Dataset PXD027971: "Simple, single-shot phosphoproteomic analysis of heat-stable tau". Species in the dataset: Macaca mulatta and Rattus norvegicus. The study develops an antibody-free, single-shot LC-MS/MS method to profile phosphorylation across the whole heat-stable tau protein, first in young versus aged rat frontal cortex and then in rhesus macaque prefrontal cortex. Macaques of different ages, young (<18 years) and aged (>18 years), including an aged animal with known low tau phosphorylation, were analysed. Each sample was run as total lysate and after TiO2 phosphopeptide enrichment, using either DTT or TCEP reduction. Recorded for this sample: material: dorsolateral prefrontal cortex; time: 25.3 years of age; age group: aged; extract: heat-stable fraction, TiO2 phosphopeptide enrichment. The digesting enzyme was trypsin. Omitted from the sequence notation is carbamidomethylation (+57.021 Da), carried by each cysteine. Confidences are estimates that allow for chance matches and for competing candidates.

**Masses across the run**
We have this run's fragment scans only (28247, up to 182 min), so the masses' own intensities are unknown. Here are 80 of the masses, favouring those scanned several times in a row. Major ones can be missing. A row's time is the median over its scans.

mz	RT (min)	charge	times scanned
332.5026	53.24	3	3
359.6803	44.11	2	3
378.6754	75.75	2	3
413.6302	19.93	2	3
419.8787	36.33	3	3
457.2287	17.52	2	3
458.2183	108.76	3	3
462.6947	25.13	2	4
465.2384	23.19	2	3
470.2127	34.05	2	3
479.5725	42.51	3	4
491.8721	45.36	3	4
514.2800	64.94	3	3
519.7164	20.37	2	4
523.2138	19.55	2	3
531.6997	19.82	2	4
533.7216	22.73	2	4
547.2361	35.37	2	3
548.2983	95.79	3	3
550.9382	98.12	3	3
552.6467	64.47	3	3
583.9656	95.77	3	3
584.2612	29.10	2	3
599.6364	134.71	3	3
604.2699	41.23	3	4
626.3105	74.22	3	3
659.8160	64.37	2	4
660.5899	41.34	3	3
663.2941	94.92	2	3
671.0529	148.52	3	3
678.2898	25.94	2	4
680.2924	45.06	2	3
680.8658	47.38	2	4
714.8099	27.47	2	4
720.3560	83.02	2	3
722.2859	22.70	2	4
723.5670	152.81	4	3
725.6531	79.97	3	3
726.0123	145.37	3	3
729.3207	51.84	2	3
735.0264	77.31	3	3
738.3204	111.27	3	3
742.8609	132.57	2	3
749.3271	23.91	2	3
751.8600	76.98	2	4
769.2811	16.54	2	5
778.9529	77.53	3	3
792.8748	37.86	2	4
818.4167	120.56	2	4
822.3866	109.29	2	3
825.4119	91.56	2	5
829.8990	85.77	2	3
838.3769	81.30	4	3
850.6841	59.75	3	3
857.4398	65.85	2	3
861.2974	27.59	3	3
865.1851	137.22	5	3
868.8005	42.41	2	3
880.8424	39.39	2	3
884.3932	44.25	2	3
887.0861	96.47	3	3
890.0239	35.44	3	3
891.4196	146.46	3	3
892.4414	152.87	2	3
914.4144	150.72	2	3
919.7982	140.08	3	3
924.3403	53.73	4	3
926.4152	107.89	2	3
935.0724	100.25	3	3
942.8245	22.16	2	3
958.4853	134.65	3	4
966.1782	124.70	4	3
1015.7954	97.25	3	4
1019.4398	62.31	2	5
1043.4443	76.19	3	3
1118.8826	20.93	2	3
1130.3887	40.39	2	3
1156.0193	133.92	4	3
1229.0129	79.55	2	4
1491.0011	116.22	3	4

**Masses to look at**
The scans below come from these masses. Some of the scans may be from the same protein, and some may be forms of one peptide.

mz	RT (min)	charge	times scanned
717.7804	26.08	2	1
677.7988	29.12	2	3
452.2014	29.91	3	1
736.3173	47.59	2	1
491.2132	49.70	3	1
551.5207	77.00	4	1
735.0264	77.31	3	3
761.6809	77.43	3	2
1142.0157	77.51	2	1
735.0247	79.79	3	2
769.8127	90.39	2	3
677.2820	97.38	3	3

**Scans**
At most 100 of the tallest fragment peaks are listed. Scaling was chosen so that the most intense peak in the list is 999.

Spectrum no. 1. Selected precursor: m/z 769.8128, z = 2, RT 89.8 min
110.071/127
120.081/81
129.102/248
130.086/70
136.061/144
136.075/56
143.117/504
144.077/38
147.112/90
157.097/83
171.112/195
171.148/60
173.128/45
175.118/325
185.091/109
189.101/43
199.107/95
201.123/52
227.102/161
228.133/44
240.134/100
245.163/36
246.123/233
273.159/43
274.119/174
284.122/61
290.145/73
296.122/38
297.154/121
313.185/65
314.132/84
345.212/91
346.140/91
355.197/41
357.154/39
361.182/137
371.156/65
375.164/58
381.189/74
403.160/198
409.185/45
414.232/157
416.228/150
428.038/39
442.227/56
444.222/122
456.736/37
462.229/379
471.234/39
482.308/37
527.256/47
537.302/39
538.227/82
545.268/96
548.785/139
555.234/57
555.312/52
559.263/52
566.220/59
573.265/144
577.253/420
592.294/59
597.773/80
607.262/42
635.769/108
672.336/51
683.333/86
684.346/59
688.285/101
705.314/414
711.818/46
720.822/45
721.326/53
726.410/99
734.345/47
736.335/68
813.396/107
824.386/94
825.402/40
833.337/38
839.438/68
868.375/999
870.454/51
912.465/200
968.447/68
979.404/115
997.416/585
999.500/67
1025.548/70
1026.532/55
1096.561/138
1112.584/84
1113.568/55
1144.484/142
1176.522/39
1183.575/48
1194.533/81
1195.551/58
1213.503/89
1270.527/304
Labelled peaks:
* 175.118 = y1 +R
* 290.145 = y2 +D
* 361.182 = y3 +A
* 462.229 = y4 +T
* 577.253 = y5 +D
* 705.314 = y6 +Q
* 868.375 = y7 +Y
* 997.416 = y8 +E
* 1144.484 = y9 +F
* 171.112 = b2 +GL
* 228.133 = b3 +G
* 688.285 = y6-NH3
* 1213.503 = y10-H3PO4
* 607.262 = y10-H3PO4²⁺
* 1270.527 = y11-H3PO4
* 635.769 = y11-H3PO4²⁺
* 297.154 = b4-H3PO4
* 444.222 = b5-H3PO4
* 573.265 = b6-H3PO4
* 979.404 = b9-H3PO4
* 143.117 = a2
* 720.822 = parent-H3PO4²⁺
* 120.081 = imm. F
* 136.075 = imm. Y
* 721.326 = parent-H3PO4²⁺ isotope
Candidate peptides:
#1 GLGS[+79.9663]FEYQDTADR (near certain)

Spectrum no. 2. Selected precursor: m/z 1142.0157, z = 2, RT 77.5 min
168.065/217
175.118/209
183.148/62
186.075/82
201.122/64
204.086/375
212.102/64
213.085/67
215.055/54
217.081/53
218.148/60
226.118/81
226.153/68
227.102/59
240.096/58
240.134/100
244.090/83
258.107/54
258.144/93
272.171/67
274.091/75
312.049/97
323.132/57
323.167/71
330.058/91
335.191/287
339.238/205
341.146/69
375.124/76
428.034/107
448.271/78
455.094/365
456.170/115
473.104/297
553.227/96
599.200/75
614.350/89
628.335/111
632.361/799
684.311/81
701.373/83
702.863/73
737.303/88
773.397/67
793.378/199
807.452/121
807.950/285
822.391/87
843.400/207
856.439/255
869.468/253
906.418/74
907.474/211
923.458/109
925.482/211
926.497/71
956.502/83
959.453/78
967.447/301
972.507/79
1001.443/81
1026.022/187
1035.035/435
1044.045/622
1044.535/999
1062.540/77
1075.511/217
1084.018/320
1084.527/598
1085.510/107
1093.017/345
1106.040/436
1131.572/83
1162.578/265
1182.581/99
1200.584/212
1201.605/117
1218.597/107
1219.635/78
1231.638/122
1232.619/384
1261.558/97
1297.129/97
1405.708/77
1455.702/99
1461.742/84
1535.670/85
Labelled peaks:
* 335.191 = y3 +TSK
* 448.271 = y4 +L
* 632.361 = y6 +PS
* 967.447 = y9 +PAS[+79.9663]
* 684.311 = b6
* 925.482 = b8 +KL
* 1062.540 = b9 +H
* 614.350 = y6-H2O
* 701.373 = y7-H3PO4
* 869.468 = y9-H3PO4
* 956.502 = y10-H3PO4
* 856.439 = y16-H3PO4²⁺
* 213.085 = b2-H2O
* 341.146 = b3-H2O
* 456.170 = b4-H2O
* 553.227 = b5-H2O
* 907.474 = b8-H2O
* 1044.535 = b9-H2O
* 1131.572 = b10-H3PO4
* 1218.597 = b11-H3PO4
* 1093.017 = parent-H3PO4²⁺
* 339.238 = internal PLK
Candidate peptides:
#1 ETQDPLKLHS[+79.9663]SPAS[+79.9663]PSLTSK (likely)
#2 ETQDPLKLHSS[+79.9663]PAS[+79.9663]PSLTSK (long shot)
Positional isomers that this scan does not fully resolve.

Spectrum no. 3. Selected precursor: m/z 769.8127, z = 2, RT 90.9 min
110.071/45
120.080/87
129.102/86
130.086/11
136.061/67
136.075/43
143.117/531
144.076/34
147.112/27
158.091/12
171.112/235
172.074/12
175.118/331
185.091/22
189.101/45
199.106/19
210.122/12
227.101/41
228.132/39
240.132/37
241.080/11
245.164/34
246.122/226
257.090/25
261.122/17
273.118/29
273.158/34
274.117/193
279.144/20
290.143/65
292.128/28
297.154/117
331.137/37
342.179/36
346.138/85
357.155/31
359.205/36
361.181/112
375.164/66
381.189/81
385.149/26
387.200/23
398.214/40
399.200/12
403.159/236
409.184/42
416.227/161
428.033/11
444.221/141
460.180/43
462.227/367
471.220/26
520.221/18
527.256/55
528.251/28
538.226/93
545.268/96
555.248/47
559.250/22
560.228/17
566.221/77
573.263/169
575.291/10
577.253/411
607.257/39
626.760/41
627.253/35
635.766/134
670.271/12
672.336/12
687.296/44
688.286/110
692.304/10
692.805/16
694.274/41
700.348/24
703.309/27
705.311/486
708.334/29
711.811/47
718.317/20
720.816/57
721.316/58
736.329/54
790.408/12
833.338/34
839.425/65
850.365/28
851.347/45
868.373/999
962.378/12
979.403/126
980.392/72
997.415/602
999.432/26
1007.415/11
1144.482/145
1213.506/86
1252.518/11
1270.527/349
The same precursor as scan 1. The peaks in common include that scan's y2, y3, y4, y5, y6, y7, y8 and y9.
Labelled peaks:
* 175.118 = y1 +R
* 290.143 = y2 +D
* 361.181 = y3 +A
* 462.227 = y4 +T
* 577.253 = y5 +D
* 705.311 = y6 +Q
* 868.373 = y7 +Y
* 997.415 = y8 +E
* 1144.482 = y9 +F
* 171.112 = b2 +GL
* 228.132 = b3 +G
* 158.091 = y1-NH3
* 273.118 = y2-NH3
* 560.228 = y5-NH3
* 687.296 = y6-H2O
* 688.286 = y6-NH3
* 850.365 = y7-H2O
* 851.347 = y7-NH3
* 980.392 = y8-NH3
* 1213.506 = y10-H3PO4
* 607.257 = y10-H3PO4²⁺
* 1270.527 = y11-H3PO4
* 635.766 = y11-H3PO4²⁺
* 692.304 = y12-H3PO4²⁺
* 210.122 = b3-H2O
* 297.154 = b4-H3PO4
* 444.221 = b5-H3PO4
* 573.263 = b6-H3PO4
* 736.329 = b7-H3PO4
* 979.403 = b9-H3PO4
* 143.117 = a2
* 720.816 = parent-H3PO4²⁺
* 292.128 = internal YQ
* 120.080 = imm. F
* 136.075 = imm. Y
* 692.805 = y12-H3PO4²⁺ isotope
* 721.316 = parent-H3PO4²⁺ isotope
Candidate peptides:
#1 GLGS[+79.9663]FEYQDTADR (near certain)

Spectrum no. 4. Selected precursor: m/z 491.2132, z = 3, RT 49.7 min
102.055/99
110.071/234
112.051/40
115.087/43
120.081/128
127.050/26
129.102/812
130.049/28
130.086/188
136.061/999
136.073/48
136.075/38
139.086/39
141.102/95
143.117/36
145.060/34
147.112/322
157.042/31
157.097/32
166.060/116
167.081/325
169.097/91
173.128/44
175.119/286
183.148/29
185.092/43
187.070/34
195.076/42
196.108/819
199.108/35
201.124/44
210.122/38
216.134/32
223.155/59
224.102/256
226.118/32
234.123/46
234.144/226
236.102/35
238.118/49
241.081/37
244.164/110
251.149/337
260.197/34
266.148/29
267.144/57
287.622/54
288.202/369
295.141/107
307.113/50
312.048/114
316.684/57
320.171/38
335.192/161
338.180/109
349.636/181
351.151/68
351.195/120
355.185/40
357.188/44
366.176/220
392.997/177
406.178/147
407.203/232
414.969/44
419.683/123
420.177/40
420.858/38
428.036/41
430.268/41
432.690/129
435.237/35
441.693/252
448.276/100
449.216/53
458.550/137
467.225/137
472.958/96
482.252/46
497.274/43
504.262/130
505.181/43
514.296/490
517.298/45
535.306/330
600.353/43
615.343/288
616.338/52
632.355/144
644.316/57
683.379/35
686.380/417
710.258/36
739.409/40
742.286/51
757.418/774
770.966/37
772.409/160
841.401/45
Labelled peaks:
* 147.112 = y1 +K
* 234.144 = y2 +S
* 335.192 = y3 +T
* 448.276 = y4 +L
* 535.306 = y5 +S
* 632.355 = y6 +P
* 316.684 = y6²⁺
* 251.149 = b2 +LH
* 338.180 = b3 +S
* 505.181 = b4 +S[+79.9663]
* 129.102 = y1-H2O
* 130.086 = y1-NH3
* 216.134 = y2-H2O
* 430.268 = y4-H2O
* 517.298 = y5-H2O
* 351.195 = y7-H3PO4²⁺
* 435.237 = y9-H3PO4²⁺
* 320.171 = b3-H2O
* 407.203 = b4-H3PO4
* 742.286 = b7-H3PO4
* 420.177 = b8-H3PO4²⁺
* 223.155 = a2
* 458.550 = parent-H3PO4³⁺
* 110.071 = imm. H
Candidate peptides:
#1 LHSS[+79.9663]PAS[+79.9663]PSLTSK (very likely)
#2 LHS[+79.9663]SPAS[+79.9663]PSLTSK (long shot)
Positional isomers that this scan does not fully resolve.

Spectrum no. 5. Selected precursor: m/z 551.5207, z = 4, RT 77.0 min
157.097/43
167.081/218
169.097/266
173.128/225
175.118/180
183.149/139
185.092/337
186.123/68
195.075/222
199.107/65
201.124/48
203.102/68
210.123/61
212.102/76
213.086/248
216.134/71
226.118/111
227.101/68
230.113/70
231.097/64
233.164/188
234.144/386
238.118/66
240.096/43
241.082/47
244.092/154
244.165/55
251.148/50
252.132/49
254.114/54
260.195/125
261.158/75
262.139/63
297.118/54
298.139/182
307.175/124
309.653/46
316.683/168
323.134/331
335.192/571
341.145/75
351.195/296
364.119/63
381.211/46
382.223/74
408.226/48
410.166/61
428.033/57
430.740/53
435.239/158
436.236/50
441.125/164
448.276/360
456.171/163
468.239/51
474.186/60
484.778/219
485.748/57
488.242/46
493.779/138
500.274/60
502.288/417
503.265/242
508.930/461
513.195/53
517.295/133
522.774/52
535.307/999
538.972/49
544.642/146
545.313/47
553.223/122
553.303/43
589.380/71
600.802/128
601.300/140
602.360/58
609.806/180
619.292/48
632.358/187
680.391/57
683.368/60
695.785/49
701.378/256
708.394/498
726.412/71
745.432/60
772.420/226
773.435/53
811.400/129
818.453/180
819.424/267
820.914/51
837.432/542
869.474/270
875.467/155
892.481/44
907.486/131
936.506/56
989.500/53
Relative to scan 4, the neutral mass is about 731.44 Da heavier. The peaks in common include scan 4's y2, y3, y4, y5, y6 and y6²⁺.
Labelled peaks:
* 234.144 = y2 +SK
* 335.192 = y3 +T
* 448.276 = y4 +L
* 535.307 = y5 +S
* 632.358 = y6 +P
* 316.683 = y6²⁺
* 231.097 = b2 +ET
* 474.186 = b4 +QD
* 216.134 = y2-H2O
* 517.295 = y5-H2O
* 701.378 = y7-H3PO4
* 351.195 = y7-H3PO4²⁺
* 772.420 = y8-H3PO4
* 869.474 = y9-H3PO4
* 435.239 = y9-H3PO4²⁺
* 213.086 = b2-H2O
* 341.145 = b3-H2O
* 456.171 = b4-H2O
* 553.223 = b5-H2O
* 907.486 = b8-H2O
* 522.774 = b9-H2O²⁺
* 609.806 = b11-H2O²⁺
* 203.102 = a2
* 589.380 = internal PLKLH
Candidate peptides:
#1 ETQDPLKLHSSPAS[+79.9663]PSLTSK (very likely)

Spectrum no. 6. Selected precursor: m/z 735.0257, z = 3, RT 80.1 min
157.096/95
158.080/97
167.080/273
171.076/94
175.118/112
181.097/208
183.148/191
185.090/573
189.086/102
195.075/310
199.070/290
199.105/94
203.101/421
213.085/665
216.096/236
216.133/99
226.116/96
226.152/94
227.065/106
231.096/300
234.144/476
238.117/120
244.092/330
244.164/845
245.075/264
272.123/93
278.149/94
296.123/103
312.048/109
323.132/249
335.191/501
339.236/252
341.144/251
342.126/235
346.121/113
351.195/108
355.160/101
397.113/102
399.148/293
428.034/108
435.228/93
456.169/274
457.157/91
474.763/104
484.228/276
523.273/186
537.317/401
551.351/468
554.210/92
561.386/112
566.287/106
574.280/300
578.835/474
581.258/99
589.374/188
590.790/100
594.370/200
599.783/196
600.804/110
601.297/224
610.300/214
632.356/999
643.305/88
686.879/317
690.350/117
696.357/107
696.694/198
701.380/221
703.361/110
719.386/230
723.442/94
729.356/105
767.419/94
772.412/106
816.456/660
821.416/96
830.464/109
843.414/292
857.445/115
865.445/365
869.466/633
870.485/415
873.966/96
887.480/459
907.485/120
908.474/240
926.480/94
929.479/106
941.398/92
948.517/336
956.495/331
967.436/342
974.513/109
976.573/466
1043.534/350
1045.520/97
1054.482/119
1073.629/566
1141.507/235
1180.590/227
The same neutral mass as scan 5, at another charge, but 3 min later. Recurring here: scan 5's b2, y2, y3 and y6.
Labelled peaks:
* 234.144 = y2 +SK
* 335.191 = y3 +T
* 632.356 = y6 +PSL
* 967.436 = y9 +PAS[+79.9663]
* 484.228 = y9²⁺
* 1054.482 = y10 +S
* 1141.507 = y11 +S
* 865.445 = y16²⁺
* 231.096 = b2 +ET
* 216.133 = y2-H2O
* 701.380 = y7-H3PO4
* 351.195 = y7-H3PO4²⁺
* 772.412 = y8-H3PO4
* 869.466 = y9-H3PO4
* 956.495 = y10-H3PO4
* 1043.534 = y11-H3PO4
* 1180.590 = y12-H3PO4
* 590.790 = y12-H3PO4²⁺
* 816.456 = y16-H3PO4²⁺
* 873.966 = y17-H3PO4²⁺
* 213.085 = b2-H2O
* 341.144 = b3-H2O
* 342.126 = b3-NH3
* 456.169 = b4-H2O
* 457.157 = b4-NH3
* 554.210 = b5-NH3
* 907.485 = b8-H2O
* 908.474 = b8-NH3
* 1045.520 = b9-NH3
* 523.273 = b9-NH3²⁺
* 566.287 = b10-H2O²⁺
* 610.300 = b11-NH3²⁺
* 203.101 = a2
* 729.356 = parent-NH3³⁺
* 157.096 = internal SP-CO
* 167.080 = internal SP-H2O
* 171.076 = internal TS-H2O
* 185.090 = internal SP
* 189.086 = internal TS
* 216.096 = internal QD-CO
* 244.092 = internal QD
* 272.123 = internal SSP
* 339.236 = internal PLK
Candidate peptides:
#1 ETQDPLKLHSSPAS[+79.9663]PSLTSK (toss-up)
#2 ETQDPLKLHSS[+79.9663]PASPSLTSK (toss-up)
#3 ETQDPLKLHS[+79.9663]SPASPSLTSK (long shot)
Positional isomers that this scan does not fully resolve.

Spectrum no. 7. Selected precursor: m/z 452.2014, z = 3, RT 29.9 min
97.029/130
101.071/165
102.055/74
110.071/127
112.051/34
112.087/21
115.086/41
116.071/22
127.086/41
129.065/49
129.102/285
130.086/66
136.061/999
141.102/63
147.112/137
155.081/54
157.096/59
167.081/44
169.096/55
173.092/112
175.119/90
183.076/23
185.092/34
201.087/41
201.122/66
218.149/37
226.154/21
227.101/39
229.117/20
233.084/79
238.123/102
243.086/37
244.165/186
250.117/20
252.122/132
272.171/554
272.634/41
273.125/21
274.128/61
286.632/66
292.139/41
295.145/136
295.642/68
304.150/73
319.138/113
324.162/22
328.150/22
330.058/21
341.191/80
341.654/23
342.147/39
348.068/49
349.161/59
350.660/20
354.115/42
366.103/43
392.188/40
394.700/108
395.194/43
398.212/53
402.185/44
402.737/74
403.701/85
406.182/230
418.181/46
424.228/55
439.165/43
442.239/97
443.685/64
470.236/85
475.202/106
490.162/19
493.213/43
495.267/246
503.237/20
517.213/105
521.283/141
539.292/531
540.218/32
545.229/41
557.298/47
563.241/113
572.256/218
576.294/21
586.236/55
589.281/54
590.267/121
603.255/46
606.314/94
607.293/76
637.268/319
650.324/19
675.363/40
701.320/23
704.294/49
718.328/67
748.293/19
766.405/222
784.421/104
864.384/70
Labelled peaks:
* 175.119 = y1 +R
* 272.171 = y2 +P
* 439.165 = y3 +S[+79.9663]
* 540.218 = y4 +T
* 637.268 = y5 +P
* 319.138 = y5²⁺
* 475.202 = y8²⁺ +PSQ
* 155.081 = b2 +GP
* 292.139 = b3 +H
* 349.161 = b4 +G
* 406.182 = b5 +G
* 503.237 = b6 +P
* 252.122 = b6²⁺
* 590.267 = b7 +S
* 295.642 = b7²⁺
* 718.328 = b8 +Q
* 341.191 = y3-H3PO4
* 442.239 = y4-H3PO4
* 539.292 = y5-H3PO4
* 748.293 = y6-NH3
* 274.128 = b3-H2O
* 572.256 = b7-H2O
* 286.632 = b7-H2O²⁺
* 350.660 = b8-H2O²⁺
* 127.086 = a2
* 366.103 = internal PTS[+79.9663]
* 101.071 = imm. Q
* 110.071 = imm. H
* 112.087 = imm. R-NH3
Candidate peptides:
#1 GPHGGPSQPTS[+79.9663]PR (near certain)

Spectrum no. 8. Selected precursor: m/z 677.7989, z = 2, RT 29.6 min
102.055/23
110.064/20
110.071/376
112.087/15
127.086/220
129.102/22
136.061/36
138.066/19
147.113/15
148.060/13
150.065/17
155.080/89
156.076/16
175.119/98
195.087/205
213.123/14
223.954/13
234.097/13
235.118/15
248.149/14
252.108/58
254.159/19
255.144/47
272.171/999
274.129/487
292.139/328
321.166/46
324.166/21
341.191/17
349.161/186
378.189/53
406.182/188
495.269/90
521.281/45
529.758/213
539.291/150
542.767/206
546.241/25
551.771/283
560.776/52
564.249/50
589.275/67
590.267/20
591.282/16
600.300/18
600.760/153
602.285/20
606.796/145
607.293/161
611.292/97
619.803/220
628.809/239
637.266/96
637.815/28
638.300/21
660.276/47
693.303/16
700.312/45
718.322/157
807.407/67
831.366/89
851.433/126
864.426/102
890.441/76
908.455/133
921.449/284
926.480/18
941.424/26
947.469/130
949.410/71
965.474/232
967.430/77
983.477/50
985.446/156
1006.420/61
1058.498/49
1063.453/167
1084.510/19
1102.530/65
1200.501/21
Same neutral mass as scan 7, at another charge and at about the same time. The peaks in common include scan 7's b3, b4, b5, b7, b8, y1, y2 and y5.
Labelled peaks:
* 175.119 = y1 +R
* 272.171 = y2 +P
* 637.266 = y5 +PTS[+79.9663]
* 949.410 = y8 +PSQ
* 1063.453 = y10 +GG
* 1200.501 = y11 +H
* 600.760 = y11²⁺
* 155.080 = b2 +GP
* 292.139 = b3 +H
* 349.161 = b4 +G
* 406.182 = b5 +G
* 590.267 = b7 +PS
* 718.322 = b8 +Q
* 254.159 = y2-H2O
* 255.144 = y2-NH3
* 341.191 = y3-H3PO4
* 539.291 = y5-H3PO4
* 851.433 = y8-H3PO4
* 908.455 = y9-H3PO4
* 965.474 = y10-H3PO4
* 1102.530 = y11-H3PO4
* 551.771 = y11-H3PO4²⁺
* 600.300 = y12-H3PO4²⁺
* 274.129 = b3-H2O
* 700.312 = b8-H2O
* 985.446 = b11-H3PO4
* 127.086 = a2
* 321.166 = a4
* 378.189 = a5
* 628.809 = parent-H3PO4²⁺
* 195.087 = internal HG
* 235.118 = internal PH
* 252.108 = internal HGG
* 110.071 = imm. H
* 112.087 = imm. R-NH3
Candidate peptides:
#1 GPHGGPSQPTS[+79.9663]PR (near certain)

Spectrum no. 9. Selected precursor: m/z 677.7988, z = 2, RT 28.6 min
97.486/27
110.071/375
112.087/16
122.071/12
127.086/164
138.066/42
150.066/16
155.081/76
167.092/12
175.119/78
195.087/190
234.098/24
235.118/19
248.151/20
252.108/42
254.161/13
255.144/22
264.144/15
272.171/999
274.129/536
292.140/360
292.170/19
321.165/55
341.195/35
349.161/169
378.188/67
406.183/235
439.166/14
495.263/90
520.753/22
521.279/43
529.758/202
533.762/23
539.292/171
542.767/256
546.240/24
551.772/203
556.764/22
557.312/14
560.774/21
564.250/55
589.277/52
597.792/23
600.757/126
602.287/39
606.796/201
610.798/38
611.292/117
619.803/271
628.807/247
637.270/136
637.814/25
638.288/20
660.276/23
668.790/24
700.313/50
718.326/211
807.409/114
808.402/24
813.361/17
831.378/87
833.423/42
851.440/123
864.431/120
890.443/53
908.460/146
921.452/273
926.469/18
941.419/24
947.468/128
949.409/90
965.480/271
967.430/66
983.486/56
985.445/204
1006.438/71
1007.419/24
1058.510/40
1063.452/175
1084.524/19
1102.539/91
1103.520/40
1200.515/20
The same precursor as scan 8. Shared peaks include that scan's b8, y1, y2, y5, y8, y10, y11 and y11²⁺.
Labelled peaks:
* 175.119 = y1 +R
* 272.171 = y2 +P
* 439.166 = y3 +S[+79.9663]
* 637.270 = y5 +PT
* 949.409 = y8 +PSQ
* 1006.438 = y9 +G
* 1063.452 = y10 +G
* 1200.515 = y11 +H
* 600.757 = y11²⁺
* 155.081 = b2 +GP
* 292.140 = b3 +H
* 349.161 = b4 +G
* 406.183 = b5 +G
* 718.326 = b8 +PSQ
* 254.161 = y2-H2O
* 255.144 = y2-NH3
* 341.195 = y3-H3PO4
* 539.292 = y5-H3PO4
* 851.440 = y8-H3PO4
* 908.460 = y9-H3PO4
* 965.480 = y10-H3PO4
* 1102.539 = y11-H3PO4
* 551.772 = y11-H3PO4²⁺
* 274.129 = b3-H2O
* 700.313 = b8-H2O
* 985.445 = b11-H3PO4
* 127.086 = a2
* 264.144 = a3
* 321.165 = a4
* 378.188 = a5
* 628.807 = parent-H3PO4²⁺
* 668.790 = parent-H2O²⁺
* 167.092 = internal HG-CO
* 195.087 = internal HG
* 235.118 = internal PH
* 252.108 = internal HGG
* 110.071 = imm. H
* 112.087 = imm. R-NH3
Candidate peptides:
#1 GPHGGPSQPTS[+79.9663]PR (near certain)

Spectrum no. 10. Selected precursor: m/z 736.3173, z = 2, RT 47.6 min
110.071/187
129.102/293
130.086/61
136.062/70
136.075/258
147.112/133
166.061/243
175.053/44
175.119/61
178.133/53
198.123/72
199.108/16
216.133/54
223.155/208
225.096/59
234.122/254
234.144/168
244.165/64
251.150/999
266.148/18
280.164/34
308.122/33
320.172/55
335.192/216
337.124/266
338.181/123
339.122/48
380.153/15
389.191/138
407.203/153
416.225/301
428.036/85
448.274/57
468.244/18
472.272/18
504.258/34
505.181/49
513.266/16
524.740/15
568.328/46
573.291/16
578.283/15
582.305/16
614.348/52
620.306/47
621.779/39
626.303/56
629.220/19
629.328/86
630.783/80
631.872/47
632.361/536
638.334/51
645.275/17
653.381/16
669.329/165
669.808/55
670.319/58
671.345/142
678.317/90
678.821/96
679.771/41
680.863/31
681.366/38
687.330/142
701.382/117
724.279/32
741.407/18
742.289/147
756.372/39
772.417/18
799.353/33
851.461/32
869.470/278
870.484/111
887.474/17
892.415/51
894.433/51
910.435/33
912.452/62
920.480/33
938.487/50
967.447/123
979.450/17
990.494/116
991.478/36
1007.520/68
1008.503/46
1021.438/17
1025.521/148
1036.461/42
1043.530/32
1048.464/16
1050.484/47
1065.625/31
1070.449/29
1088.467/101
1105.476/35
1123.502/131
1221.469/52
Same neutral mass as scan 4, in a different charge state, but 2 min earlier. Recurring here: that scan's b2, b3, b4, y1, y2, y3, y4 and y6.
Labelled peaks:
* 147.112 = y1 +K
* 234.144 = y2 +S
* 335.192 = y3 +T
* 448.274 = y4 +L
* 632.361 = y6 +PS
* 799.353 = y7 +S[+79.9663]
* 967.447 = y9 +PA
* 1221.469 = y11 +SS[+79.9663]
* 679.771 = y12²⁺ +H
* 251.150 = b2 +LH
* 338.181 = b3 +S
* 505.181 = b4 +S[+79.9663]
* 129.102 = y1-H2O
* 130.086 = y1-NH3
* 216.133 = y2-H2O
* 614.348 = y6-H2O
* 701.382 = y7-H3PO4
* 772.417 = y8-H3PO4
* 869.470 = y9-H3PO4
* 1036.461 = y10-H3PO4
* 1123.502 = y11-H3PO4
* 630.783 = y12-H3PO4²⁺
* 320.172 = b3-H2O
* 407.203 = b4-H3PO4
* 504.258 = b5-H3PO4
* 742.289 = b7-H3PO4
* 223.155 = a2
* 687.330 = parent-H3PO4²⁺
* 225.096 = internal HS
* 110.071 = imm. H
Candidate peptides:
#1 LHSS[+79.9663]PAS[+79.9663]PSLTSK (near certain)

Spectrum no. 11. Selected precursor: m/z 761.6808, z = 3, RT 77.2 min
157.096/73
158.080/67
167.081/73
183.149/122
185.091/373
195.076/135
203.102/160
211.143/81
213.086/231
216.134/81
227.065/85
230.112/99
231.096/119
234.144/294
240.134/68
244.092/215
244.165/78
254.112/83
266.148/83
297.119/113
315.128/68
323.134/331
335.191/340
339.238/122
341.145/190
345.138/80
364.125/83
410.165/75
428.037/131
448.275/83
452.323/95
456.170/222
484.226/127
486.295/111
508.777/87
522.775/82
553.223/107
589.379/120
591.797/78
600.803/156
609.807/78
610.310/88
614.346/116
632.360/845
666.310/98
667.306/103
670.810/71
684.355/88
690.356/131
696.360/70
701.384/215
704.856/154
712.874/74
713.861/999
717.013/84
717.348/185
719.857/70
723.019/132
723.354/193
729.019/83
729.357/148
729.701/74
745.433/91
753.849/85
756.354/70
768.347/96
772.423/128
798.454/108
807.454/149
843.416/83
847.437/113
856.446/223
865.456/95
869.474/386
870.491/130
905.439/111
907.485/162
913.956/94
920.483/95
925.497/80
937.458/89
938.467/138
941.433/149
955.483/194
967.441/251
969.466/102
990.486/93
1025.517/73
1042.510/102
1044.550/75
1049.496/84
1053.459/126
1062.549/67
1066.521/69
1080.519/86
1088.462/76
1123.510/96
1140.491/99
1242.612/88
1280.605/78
Compared with scan 5, this peptide measures about 79.97 Da heavier. The peaks in common include that scan's b2, y2, y3, y4 and y6.
Labelled peaks:
* 234.144 = y2 +SK
* 335.191 = y3 +T
* 448.275 = y4 +L
* 632.360 = y6 +PS
* 967.441 = y9 +PAS[+79.9663]
* 484.226 = y9²⁺
* 905.439 = y16²⁺
* 231.096 = b2 +ET
* 925.497 = b8
* 1062.549 = b9 +H
* 216.134 = y2-H2O
* 614.346 = y6-H2O
* 701.384 = y7-H3PO4
* 772.423 = y8-H3PO4
* 869.474 = y9-H3PO4
* 1123.510 = y11-H3PO4
* 856.446 = y16-H3PO4²⁺
* 913.956 = y17-H3PO4²⁺
* 213.086 = b2-H2O
* 341.145 = b3-H2O
* 456.170 = b4-H2O
* 553.223 = b5-H2O
* 666.310 = b6-H2O
* 907.485 = b8-H2O
* 1044.550 = b9-H2O
* 522.775 = b9-H2O²⁺
* 609.807 = b11-H3PO4²⁺
* 203.102 = a2
* 729.019 = parent-H3PO4³⁺
* 339.238 = internal PLK
* 345.138 = internal TQD
* 452.323 = internal PLKL
* 589.379 = internal PLKLH
* 610.310 = b11-H3PO4²⁺ isotope
* 729.357 = parent-H3PO4³⁺ isotope
Candidate peptides:
#1 ETQDPLKLHSS[+79.9663]PAS[+79.9663]PSLTSK (very likely)
#2 ETQDPLKLHS[+79.9663]SPAS[+79.9663]PSLTSK (long shot)
Positional isomers that this scan does not fully resolve.

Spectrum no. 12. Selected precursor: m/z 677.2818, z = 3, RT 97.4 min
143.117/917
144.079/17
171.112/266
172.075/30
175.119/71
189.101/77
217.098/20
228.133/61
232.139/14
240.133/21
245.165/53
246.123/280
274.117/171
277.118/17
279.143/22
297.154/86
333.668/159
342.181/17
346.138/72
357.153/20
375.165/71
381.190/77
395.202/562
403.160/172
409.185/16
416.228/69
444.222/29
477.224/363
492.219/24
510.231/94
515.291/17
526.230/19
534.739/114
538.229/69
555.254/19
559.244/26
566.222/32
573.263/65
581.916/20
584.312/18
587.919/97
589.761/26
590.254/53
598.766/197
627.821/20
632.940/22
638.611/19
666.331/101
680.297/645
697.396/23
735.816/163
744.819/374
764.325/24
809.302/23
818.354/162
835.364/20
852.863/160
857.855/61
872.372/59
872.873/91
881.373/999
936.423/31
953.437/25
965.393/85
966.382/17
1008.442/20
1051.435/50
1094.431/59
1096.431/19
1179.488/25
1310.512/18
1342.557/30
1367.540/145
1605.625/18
Relative to scan 1, this peptide measures about 491.21 Da heavier. Recurring here: scan 1's b2, b3 and y1. Shifted by that mass: that scan's y4 to 953.437 (y8 here).
Labelled peaks:
* 175.119 = y1 +R
* 232.139 = y2 +G
* 395.202 = y3 +Y
* 510.231 = y4 +D
* 666.331 = y5 +R
* 333.668 = y5²⁺
* 953.437 = y8 +TAD
* 477.224 = y8²⁺
* 534.739 = y9²⁺ +D
* 598.766 = y10²⁺ +Q
* 680.297 = y11²⁺ +Y
* 744.819 = y12²⁺ +E
* 818.354 = y13²⁺ +F
* 171.112 = b2 +GL
* 228.133 = b3 +G
* 492.219 = y4-H2O
* 764.325 = y6-NH3
* 835.364 = y7-NH3
* 936.423 = y8-NH3
* 1051.435 = y9-NH3
* 1179.488 = y10-NH3
* 589.761 = y10-H2O²⁺
* 590.254 = y10-NH3²⁺
* 1342.557 = y11-NH3
* 735.816 = y12-H2O²⁺
* 852.863 = y14-H3PO4²⁺
* 881.373 = y15-H3PO4²⁺
* 297.154 = b4-H3PO4
* 444.222 = b5-H3PO4
* 573.263 = b6-H3PO4
* 143.117 = a2
* 277.118 = internal FE
Candidate peptides:
#1 GLGS[+79.9663]FEYQDTADRDYGR (near certain)

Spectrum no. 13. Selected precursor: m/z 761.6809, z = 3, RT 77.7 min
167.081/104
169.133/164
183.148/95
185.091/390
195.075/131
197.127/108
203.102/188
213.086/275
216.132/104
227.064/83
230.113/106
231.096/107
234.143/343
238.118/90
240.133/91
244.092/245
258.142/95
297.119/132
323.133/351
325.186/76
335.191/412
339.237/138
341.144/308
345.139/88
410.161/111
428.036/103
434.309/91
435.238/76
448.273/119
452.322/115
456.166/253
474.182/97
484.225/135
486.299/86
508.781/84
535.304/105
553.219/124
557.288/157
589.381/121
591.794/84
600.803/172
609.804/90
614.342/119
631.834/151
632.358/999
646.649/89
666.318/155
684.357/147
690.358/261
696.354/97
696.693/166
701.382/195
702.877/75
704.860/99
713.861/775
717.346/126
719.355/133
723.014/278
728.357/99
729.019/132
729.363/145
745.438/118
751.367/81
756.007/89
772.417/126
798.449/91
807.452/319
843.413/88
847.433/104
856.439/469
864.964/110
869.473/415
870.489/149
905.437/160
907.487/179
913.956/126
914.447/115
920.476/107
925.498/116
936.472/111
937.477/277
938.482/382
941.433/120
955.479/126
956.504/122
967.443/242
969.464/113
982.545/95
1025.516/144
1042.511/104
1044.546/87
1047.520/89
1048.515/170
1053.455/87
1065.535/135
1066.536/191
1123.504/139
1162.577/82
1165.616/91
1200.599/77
Same precursor as scan 11. A modification may sit on another residue here, which would move the fragments between the two sites. Recurring here: that scan's b2, b8, y2, y3, y4, y6, y9 and y9²⁺.
Labelled peaks:
* 234.143 = y2 +SK
* 335.191 = y3 +T
* 448.273 = y4 +L
* 535.304 = y5 +S
* 632.358 = y6 +P
* 967.443 = y9 +PAS[+79.9663]
* 484.225 = y9²⁺
* 231.096 = b2 +ET
* 474.182 = b4 +QD
* 925.498 = b8
* 216.132 = y2-H2O
* 614.342 = y6-H2O
* 701.382 = y7-H3PO4
* 772.417 = y8-H3PO4
* 869.473 = y9-H3PO4
* 435.238 = y9-H3PO4²⁺
* 956.504 = y10-H3PO4
* 1123.504 = y11-H3PO4
* 751.367 = y14-H3PO4²⁺
* 856.439 = y16-H3PO4²⁺
* 913.956 = y17-H3PO4²⁺
* 213.086 = b2-H2O
* 341.144 = b3-H2O
* 456.166 = b4-H2O
* 553.219 = b5-H2O
* 907.487 = b8-H2O
* 1044.546 = b9-H2O
* 609.804 = b11-H3PO4²⁺
* 203.102 = a2
* 729.019 = parent-H3PO4³⁺
* 756.007 = parent-NH3³⁺
* 167.081 = internal SP-H2O
* 185.091 = internal SP
* 230.113 = internal TQ
* 244.092 = internal QD
* 339.237 = internal PLK
* 345.139 = internal TQD
* 452.322 = internal PLKL
* 589.381 = internal PLKLH
Candidate peptides:
#1 ETQDPLKLHS[+79.9663]SPAS[+79.9663]PSLTSK (toss-up)
#2 ETQDPLKLHSS[+79.9663]PAS[+79.9663]PSLTSK (toss-up)
Positional isomers that this scan does not fully resolve.

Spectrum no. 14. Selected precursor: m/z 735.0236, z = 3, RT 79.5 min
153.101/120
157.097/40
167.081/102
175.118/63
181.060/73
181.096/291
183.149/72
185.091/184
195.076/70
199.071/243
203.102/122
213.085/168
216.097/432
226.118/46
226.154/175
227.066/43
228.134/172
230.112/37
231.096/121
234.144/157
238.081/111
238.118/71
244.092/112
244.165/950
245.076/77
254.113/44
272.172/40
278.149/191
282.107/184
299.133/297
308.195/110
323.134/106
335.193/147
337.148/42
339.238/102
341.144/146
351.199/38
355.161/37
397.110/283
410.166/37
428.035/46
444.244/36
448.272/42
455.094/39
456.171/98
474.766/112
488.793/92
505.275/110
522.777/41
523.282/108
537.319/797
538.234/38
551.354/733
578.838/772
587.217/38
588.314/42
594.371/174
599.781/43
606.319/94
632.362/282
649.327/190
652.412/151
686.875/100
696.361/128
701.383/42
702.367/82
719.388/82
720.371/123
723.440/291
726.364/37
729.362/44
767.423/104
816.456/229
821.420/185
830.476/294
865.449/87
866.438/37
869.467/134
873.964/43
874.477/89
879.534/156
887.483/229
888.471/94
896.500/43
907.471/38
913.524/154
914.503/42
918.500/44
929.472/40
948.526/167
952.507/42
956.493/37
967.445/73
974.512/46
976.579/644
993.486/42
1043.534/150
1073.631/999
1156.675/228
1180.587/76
The same neutral mass as scan 5, at another charge, but 3 min later. A modification may sit on another residue here, which would move the fragments between the two sites. Recurring here: scan 5's b2, y2, y3, y4 and y6.
Labelled peaks:
* 234.144 = y2 +SK
* 335.193 = y3 +T
* 448.272 = y4 +L
* 632.362 = y6 +PS
* 719.388 = y7 +S
* 887.483 = y9 +PA
* 444.244 = y9²⁺
* 974.512 = y10 +S
* 865.449 = y16²⁺
* 231.096 = b2 +ET
* 701.383 = y7-H2O
* 351.199 = y7-H2O²⁺
* 869.467 = y9-H2O
* 956.493 = y10-H2O
* 1043.534 = y11-H3PO4
* 1180.587 = y12-H3PO4
* 816.456 = y16-H3PO4²⁺
* 873.964 = y17-H3PO4²⁺
* 213.085 = b2-H2O
* 341.144 = b3-H2O
* 456.171 = b4-H2O
* 907.471 = b8-H2O
* 522.777 = b9-H2O²⁺
* 203.102 = a2
* 702.367 = parent-H3PO4³⁺
* 729.362 = parent-NH3³⁺
Candidate peptides:
#1 ETQDPLKLHS[+79.9663]SPASPSLTSK (likely)
#2 ETQDPLKLHSS[+79.9663]PASPSLTSK (long shot)
Positional isomers that this scan does not fully resolve.

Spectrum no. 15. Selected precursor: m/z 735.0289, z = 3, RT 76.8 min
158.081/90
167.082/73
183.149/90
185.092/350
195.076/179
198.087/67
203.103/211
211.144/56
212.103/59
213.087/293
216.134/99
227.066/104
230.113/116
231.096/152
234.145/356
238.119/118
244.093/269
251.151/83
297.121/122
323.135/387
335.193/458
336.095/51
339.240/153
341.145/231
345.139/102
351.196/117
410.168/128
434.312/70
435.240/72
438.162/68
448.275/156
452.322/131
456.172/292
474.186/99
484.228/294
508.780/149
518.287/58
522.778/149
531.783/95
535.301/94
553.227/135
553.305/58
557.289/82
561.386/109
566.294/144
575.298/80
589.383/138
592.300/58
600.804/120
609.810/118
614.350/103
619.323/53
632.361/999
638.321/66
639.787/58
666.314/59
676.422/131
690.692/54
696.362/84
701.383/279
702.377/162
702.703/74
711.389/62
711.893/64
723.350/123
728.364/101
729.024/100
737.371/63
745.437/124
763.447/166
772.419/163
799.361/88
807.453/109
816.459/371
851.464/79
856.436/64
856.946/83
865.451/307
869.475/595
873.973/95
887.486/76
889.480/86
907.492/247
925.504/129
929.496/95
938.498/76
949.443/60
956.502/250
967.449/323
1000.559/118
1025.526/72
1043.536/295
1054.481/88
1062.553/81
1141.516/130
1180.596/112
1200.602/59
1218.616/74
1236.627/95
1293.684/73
Same neutral mass as scan 5, in a different charge state and at about the same time. The peaks in common include that scan's b2, b4, y2, y3, y4, y5 and y6.
Labelled peaks:
* 234.145 = y2 +SK
* 335.193 = y3 +T
* 448.275 = y4 +L
* 535.301 = y5 +S
* 632.361 = y6 +P
* 799.361 = y7 +S[+79.9663]
* 967.449 = y9 +PA
* 484.228 = y9²⁺
* 1054.481 = y10 +S
* 1141.516 = y11 +S
* 639.787 = y12²⁺ +H
* 865.451 = y16²⁺
* 231.096 = b2 +ET
* 474.186 = b4 +QD
* 925.504 = b8
* 1062.553 = b9 +H
* 531.783 = b9²⁺
* 575.298 = b10²⁺ +S
* 1236.627 = b11 +S
* 216.134 = y2-H2O
* 518.287 = y5-NH3
* 614.350 = y6-H2O
* 701.383 = y7-H3PO4
* 351.196 = y7-H3PO4²⁺
* 772.419 = y8-H3PO4
* 869.475 = y9-H3PO4
* 949.443 = y9-H2O
* 435.240 = y9-H3PO4²⁺
* 956.502 = y10-H3PO4
* 1043.536 = y11-H3PO4
* 1180.596 = y12-H3PO4
* 1293.684 = y13-H3PO4
* 711.389 = y14-H3PO4²⁺
* 816.459 = y16-H3PO4²⁺
* 856.436 = y16-H2O²⁺
* 856.946 = y16-NH3²⁺
* 873.973 = y17-H3PO4²⁺
* 213.087 = b2-H2O
* 341.145 = b3-H2O
* 456.172 = b4-H2O
* 553.227 = b5-H2O
* 666.314 = b6-H2O
* 907.492 = b8-H2O
* 522.778 = b9-H2O²⁺
* 566.294 = b10-H2O²⁺
* 1218.616 = b11-H2O
* 609.810 = b11-H2O²⁺
* 737.371 = b14-H3PO4²⁺
* 203.103 = a2
* 702.377 = parent-H3PO4³⁺
* 729.024 = parent-H2O³⁺
* 167.082 = internal SP-H2O
* 183.149 = internal PL-CO
* 185.092 = internal SP
* 211.144 = internal PL
* 212.103 = internal TQ-H2O
* 230.113 = internal TQ
* 244.093 = internal QD
* 251.151 = internal LH
* 336.095 = internal PAS[+79.9663]
* 339.240 = internal PLK
* 345.139 = internal TQD
* 452.322 = internal PLKL
* 589.383 = internal PLKLH
* 711.893 = y14-H3PO4²⁺ isotope
Candidate peptides:
#1 ETQDPLKLHSSPAS[+79.9663]PSLTSK (near certain)

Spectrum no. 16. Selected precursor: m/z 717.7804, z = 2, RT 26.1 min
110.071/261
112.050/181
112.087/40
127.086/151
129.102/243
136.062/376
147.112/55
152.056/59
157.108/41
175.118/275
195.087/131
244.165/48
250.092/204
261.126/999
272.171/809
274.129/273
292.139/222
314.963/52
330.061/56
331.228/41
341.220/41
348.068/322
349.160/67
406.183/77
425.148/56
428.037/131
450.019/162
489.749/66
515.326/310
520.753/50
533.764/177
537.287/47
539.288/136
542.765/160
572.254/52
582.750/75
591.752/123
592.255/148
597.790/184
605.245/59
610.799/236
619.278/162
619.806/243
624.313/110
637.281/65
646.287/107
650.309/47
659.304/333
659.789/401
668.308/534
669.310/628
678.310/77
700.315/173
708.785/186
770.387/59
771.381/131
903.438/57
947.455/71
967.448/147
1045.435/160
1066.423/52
Compared with scan 8, the neutral mass is about 79.96 Da heavier. Recurring here: that scan's b3, b4, b5, y1 and y2.
Labelled peaks:
* 175.118 = y1 +R
* 272.171 = y2 +P
* 292.139 = b3 +GPH
* 349.160 = b4 +G
* 406.183 = b5 +G
* 157.108 = y1-H2O
* 539.288 = y5-H3PO4
* 1045.435 = y10-H3PO4
* 591.752 = y11-H3PO4²⁺
* 274.129 = b3-H2O
* 572.254 = b7-H3PO4
* 700.315 = b8-H3PO4
* 127.086 = a2
* 110.071 = imm. H
* 112.087 = imm. R-NH3
* 592.255 = y11-H3PO4²⁺ isotope
Candidate peptides:
#1 GPHGGPS[+79.9663]QPTS[+79.9663]PR (very likely)

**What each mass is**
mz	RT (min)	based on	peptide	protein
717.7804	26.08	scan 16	GPHGGPS[+79.9663]QPTS[+79.9663]PR	BSN
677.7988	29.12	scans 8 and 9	GPHGGPSQPTS[+79.9663]PR	BSN
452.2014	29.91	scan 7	GPHGGPSQPTS[+79.9663]PR	BSN
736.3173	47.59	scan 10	LHSS[+79.9663]PAS[+79.9663]PSLTSK	BSN
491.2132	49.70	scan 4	LHSS[+79.9663]PAS[+79.9663]PSLTSK (site uncertain)	BSN
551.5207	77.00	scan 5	ETQDPLKLHSSPAS[+79.9663]PSLTSK	BSN
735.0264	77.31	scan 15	ETQDPLKLHSSPAS[+79.9663]PSLTSK	BSN
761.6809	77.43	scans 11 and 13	ETQDPLKLHSS[+79.9663]PAS[+79.9663]PSLTSK (site uncertain)	BSN
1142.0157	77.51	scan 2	ETQDPLKLHS[+79.9663]SPAS[+79.9663]PSLTSK (site uncertain)	BSN
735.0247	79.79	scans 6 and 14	ETQDPLKLHS[+79.9663]SPASPSLTSK (site uncertain)	BSN
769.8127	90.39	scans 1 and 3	GLGS[+79.9663]FEYQDTADR	BSN
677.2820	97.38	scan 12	GLGS[+79.9663]FEYQDTADRDYGR	BSN

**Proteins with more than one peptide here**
- Scans 1, 2, 3, 4, 5, 6, 7, 8, 9, 10, 11, 12, 13, 14, 15 and 16: 5 peptides of Bassoon presynaptic cytomatrix protein (BSN, F7G7A7). These scans cover residues 990-1019 and 1129-1148 of its 3722 residues.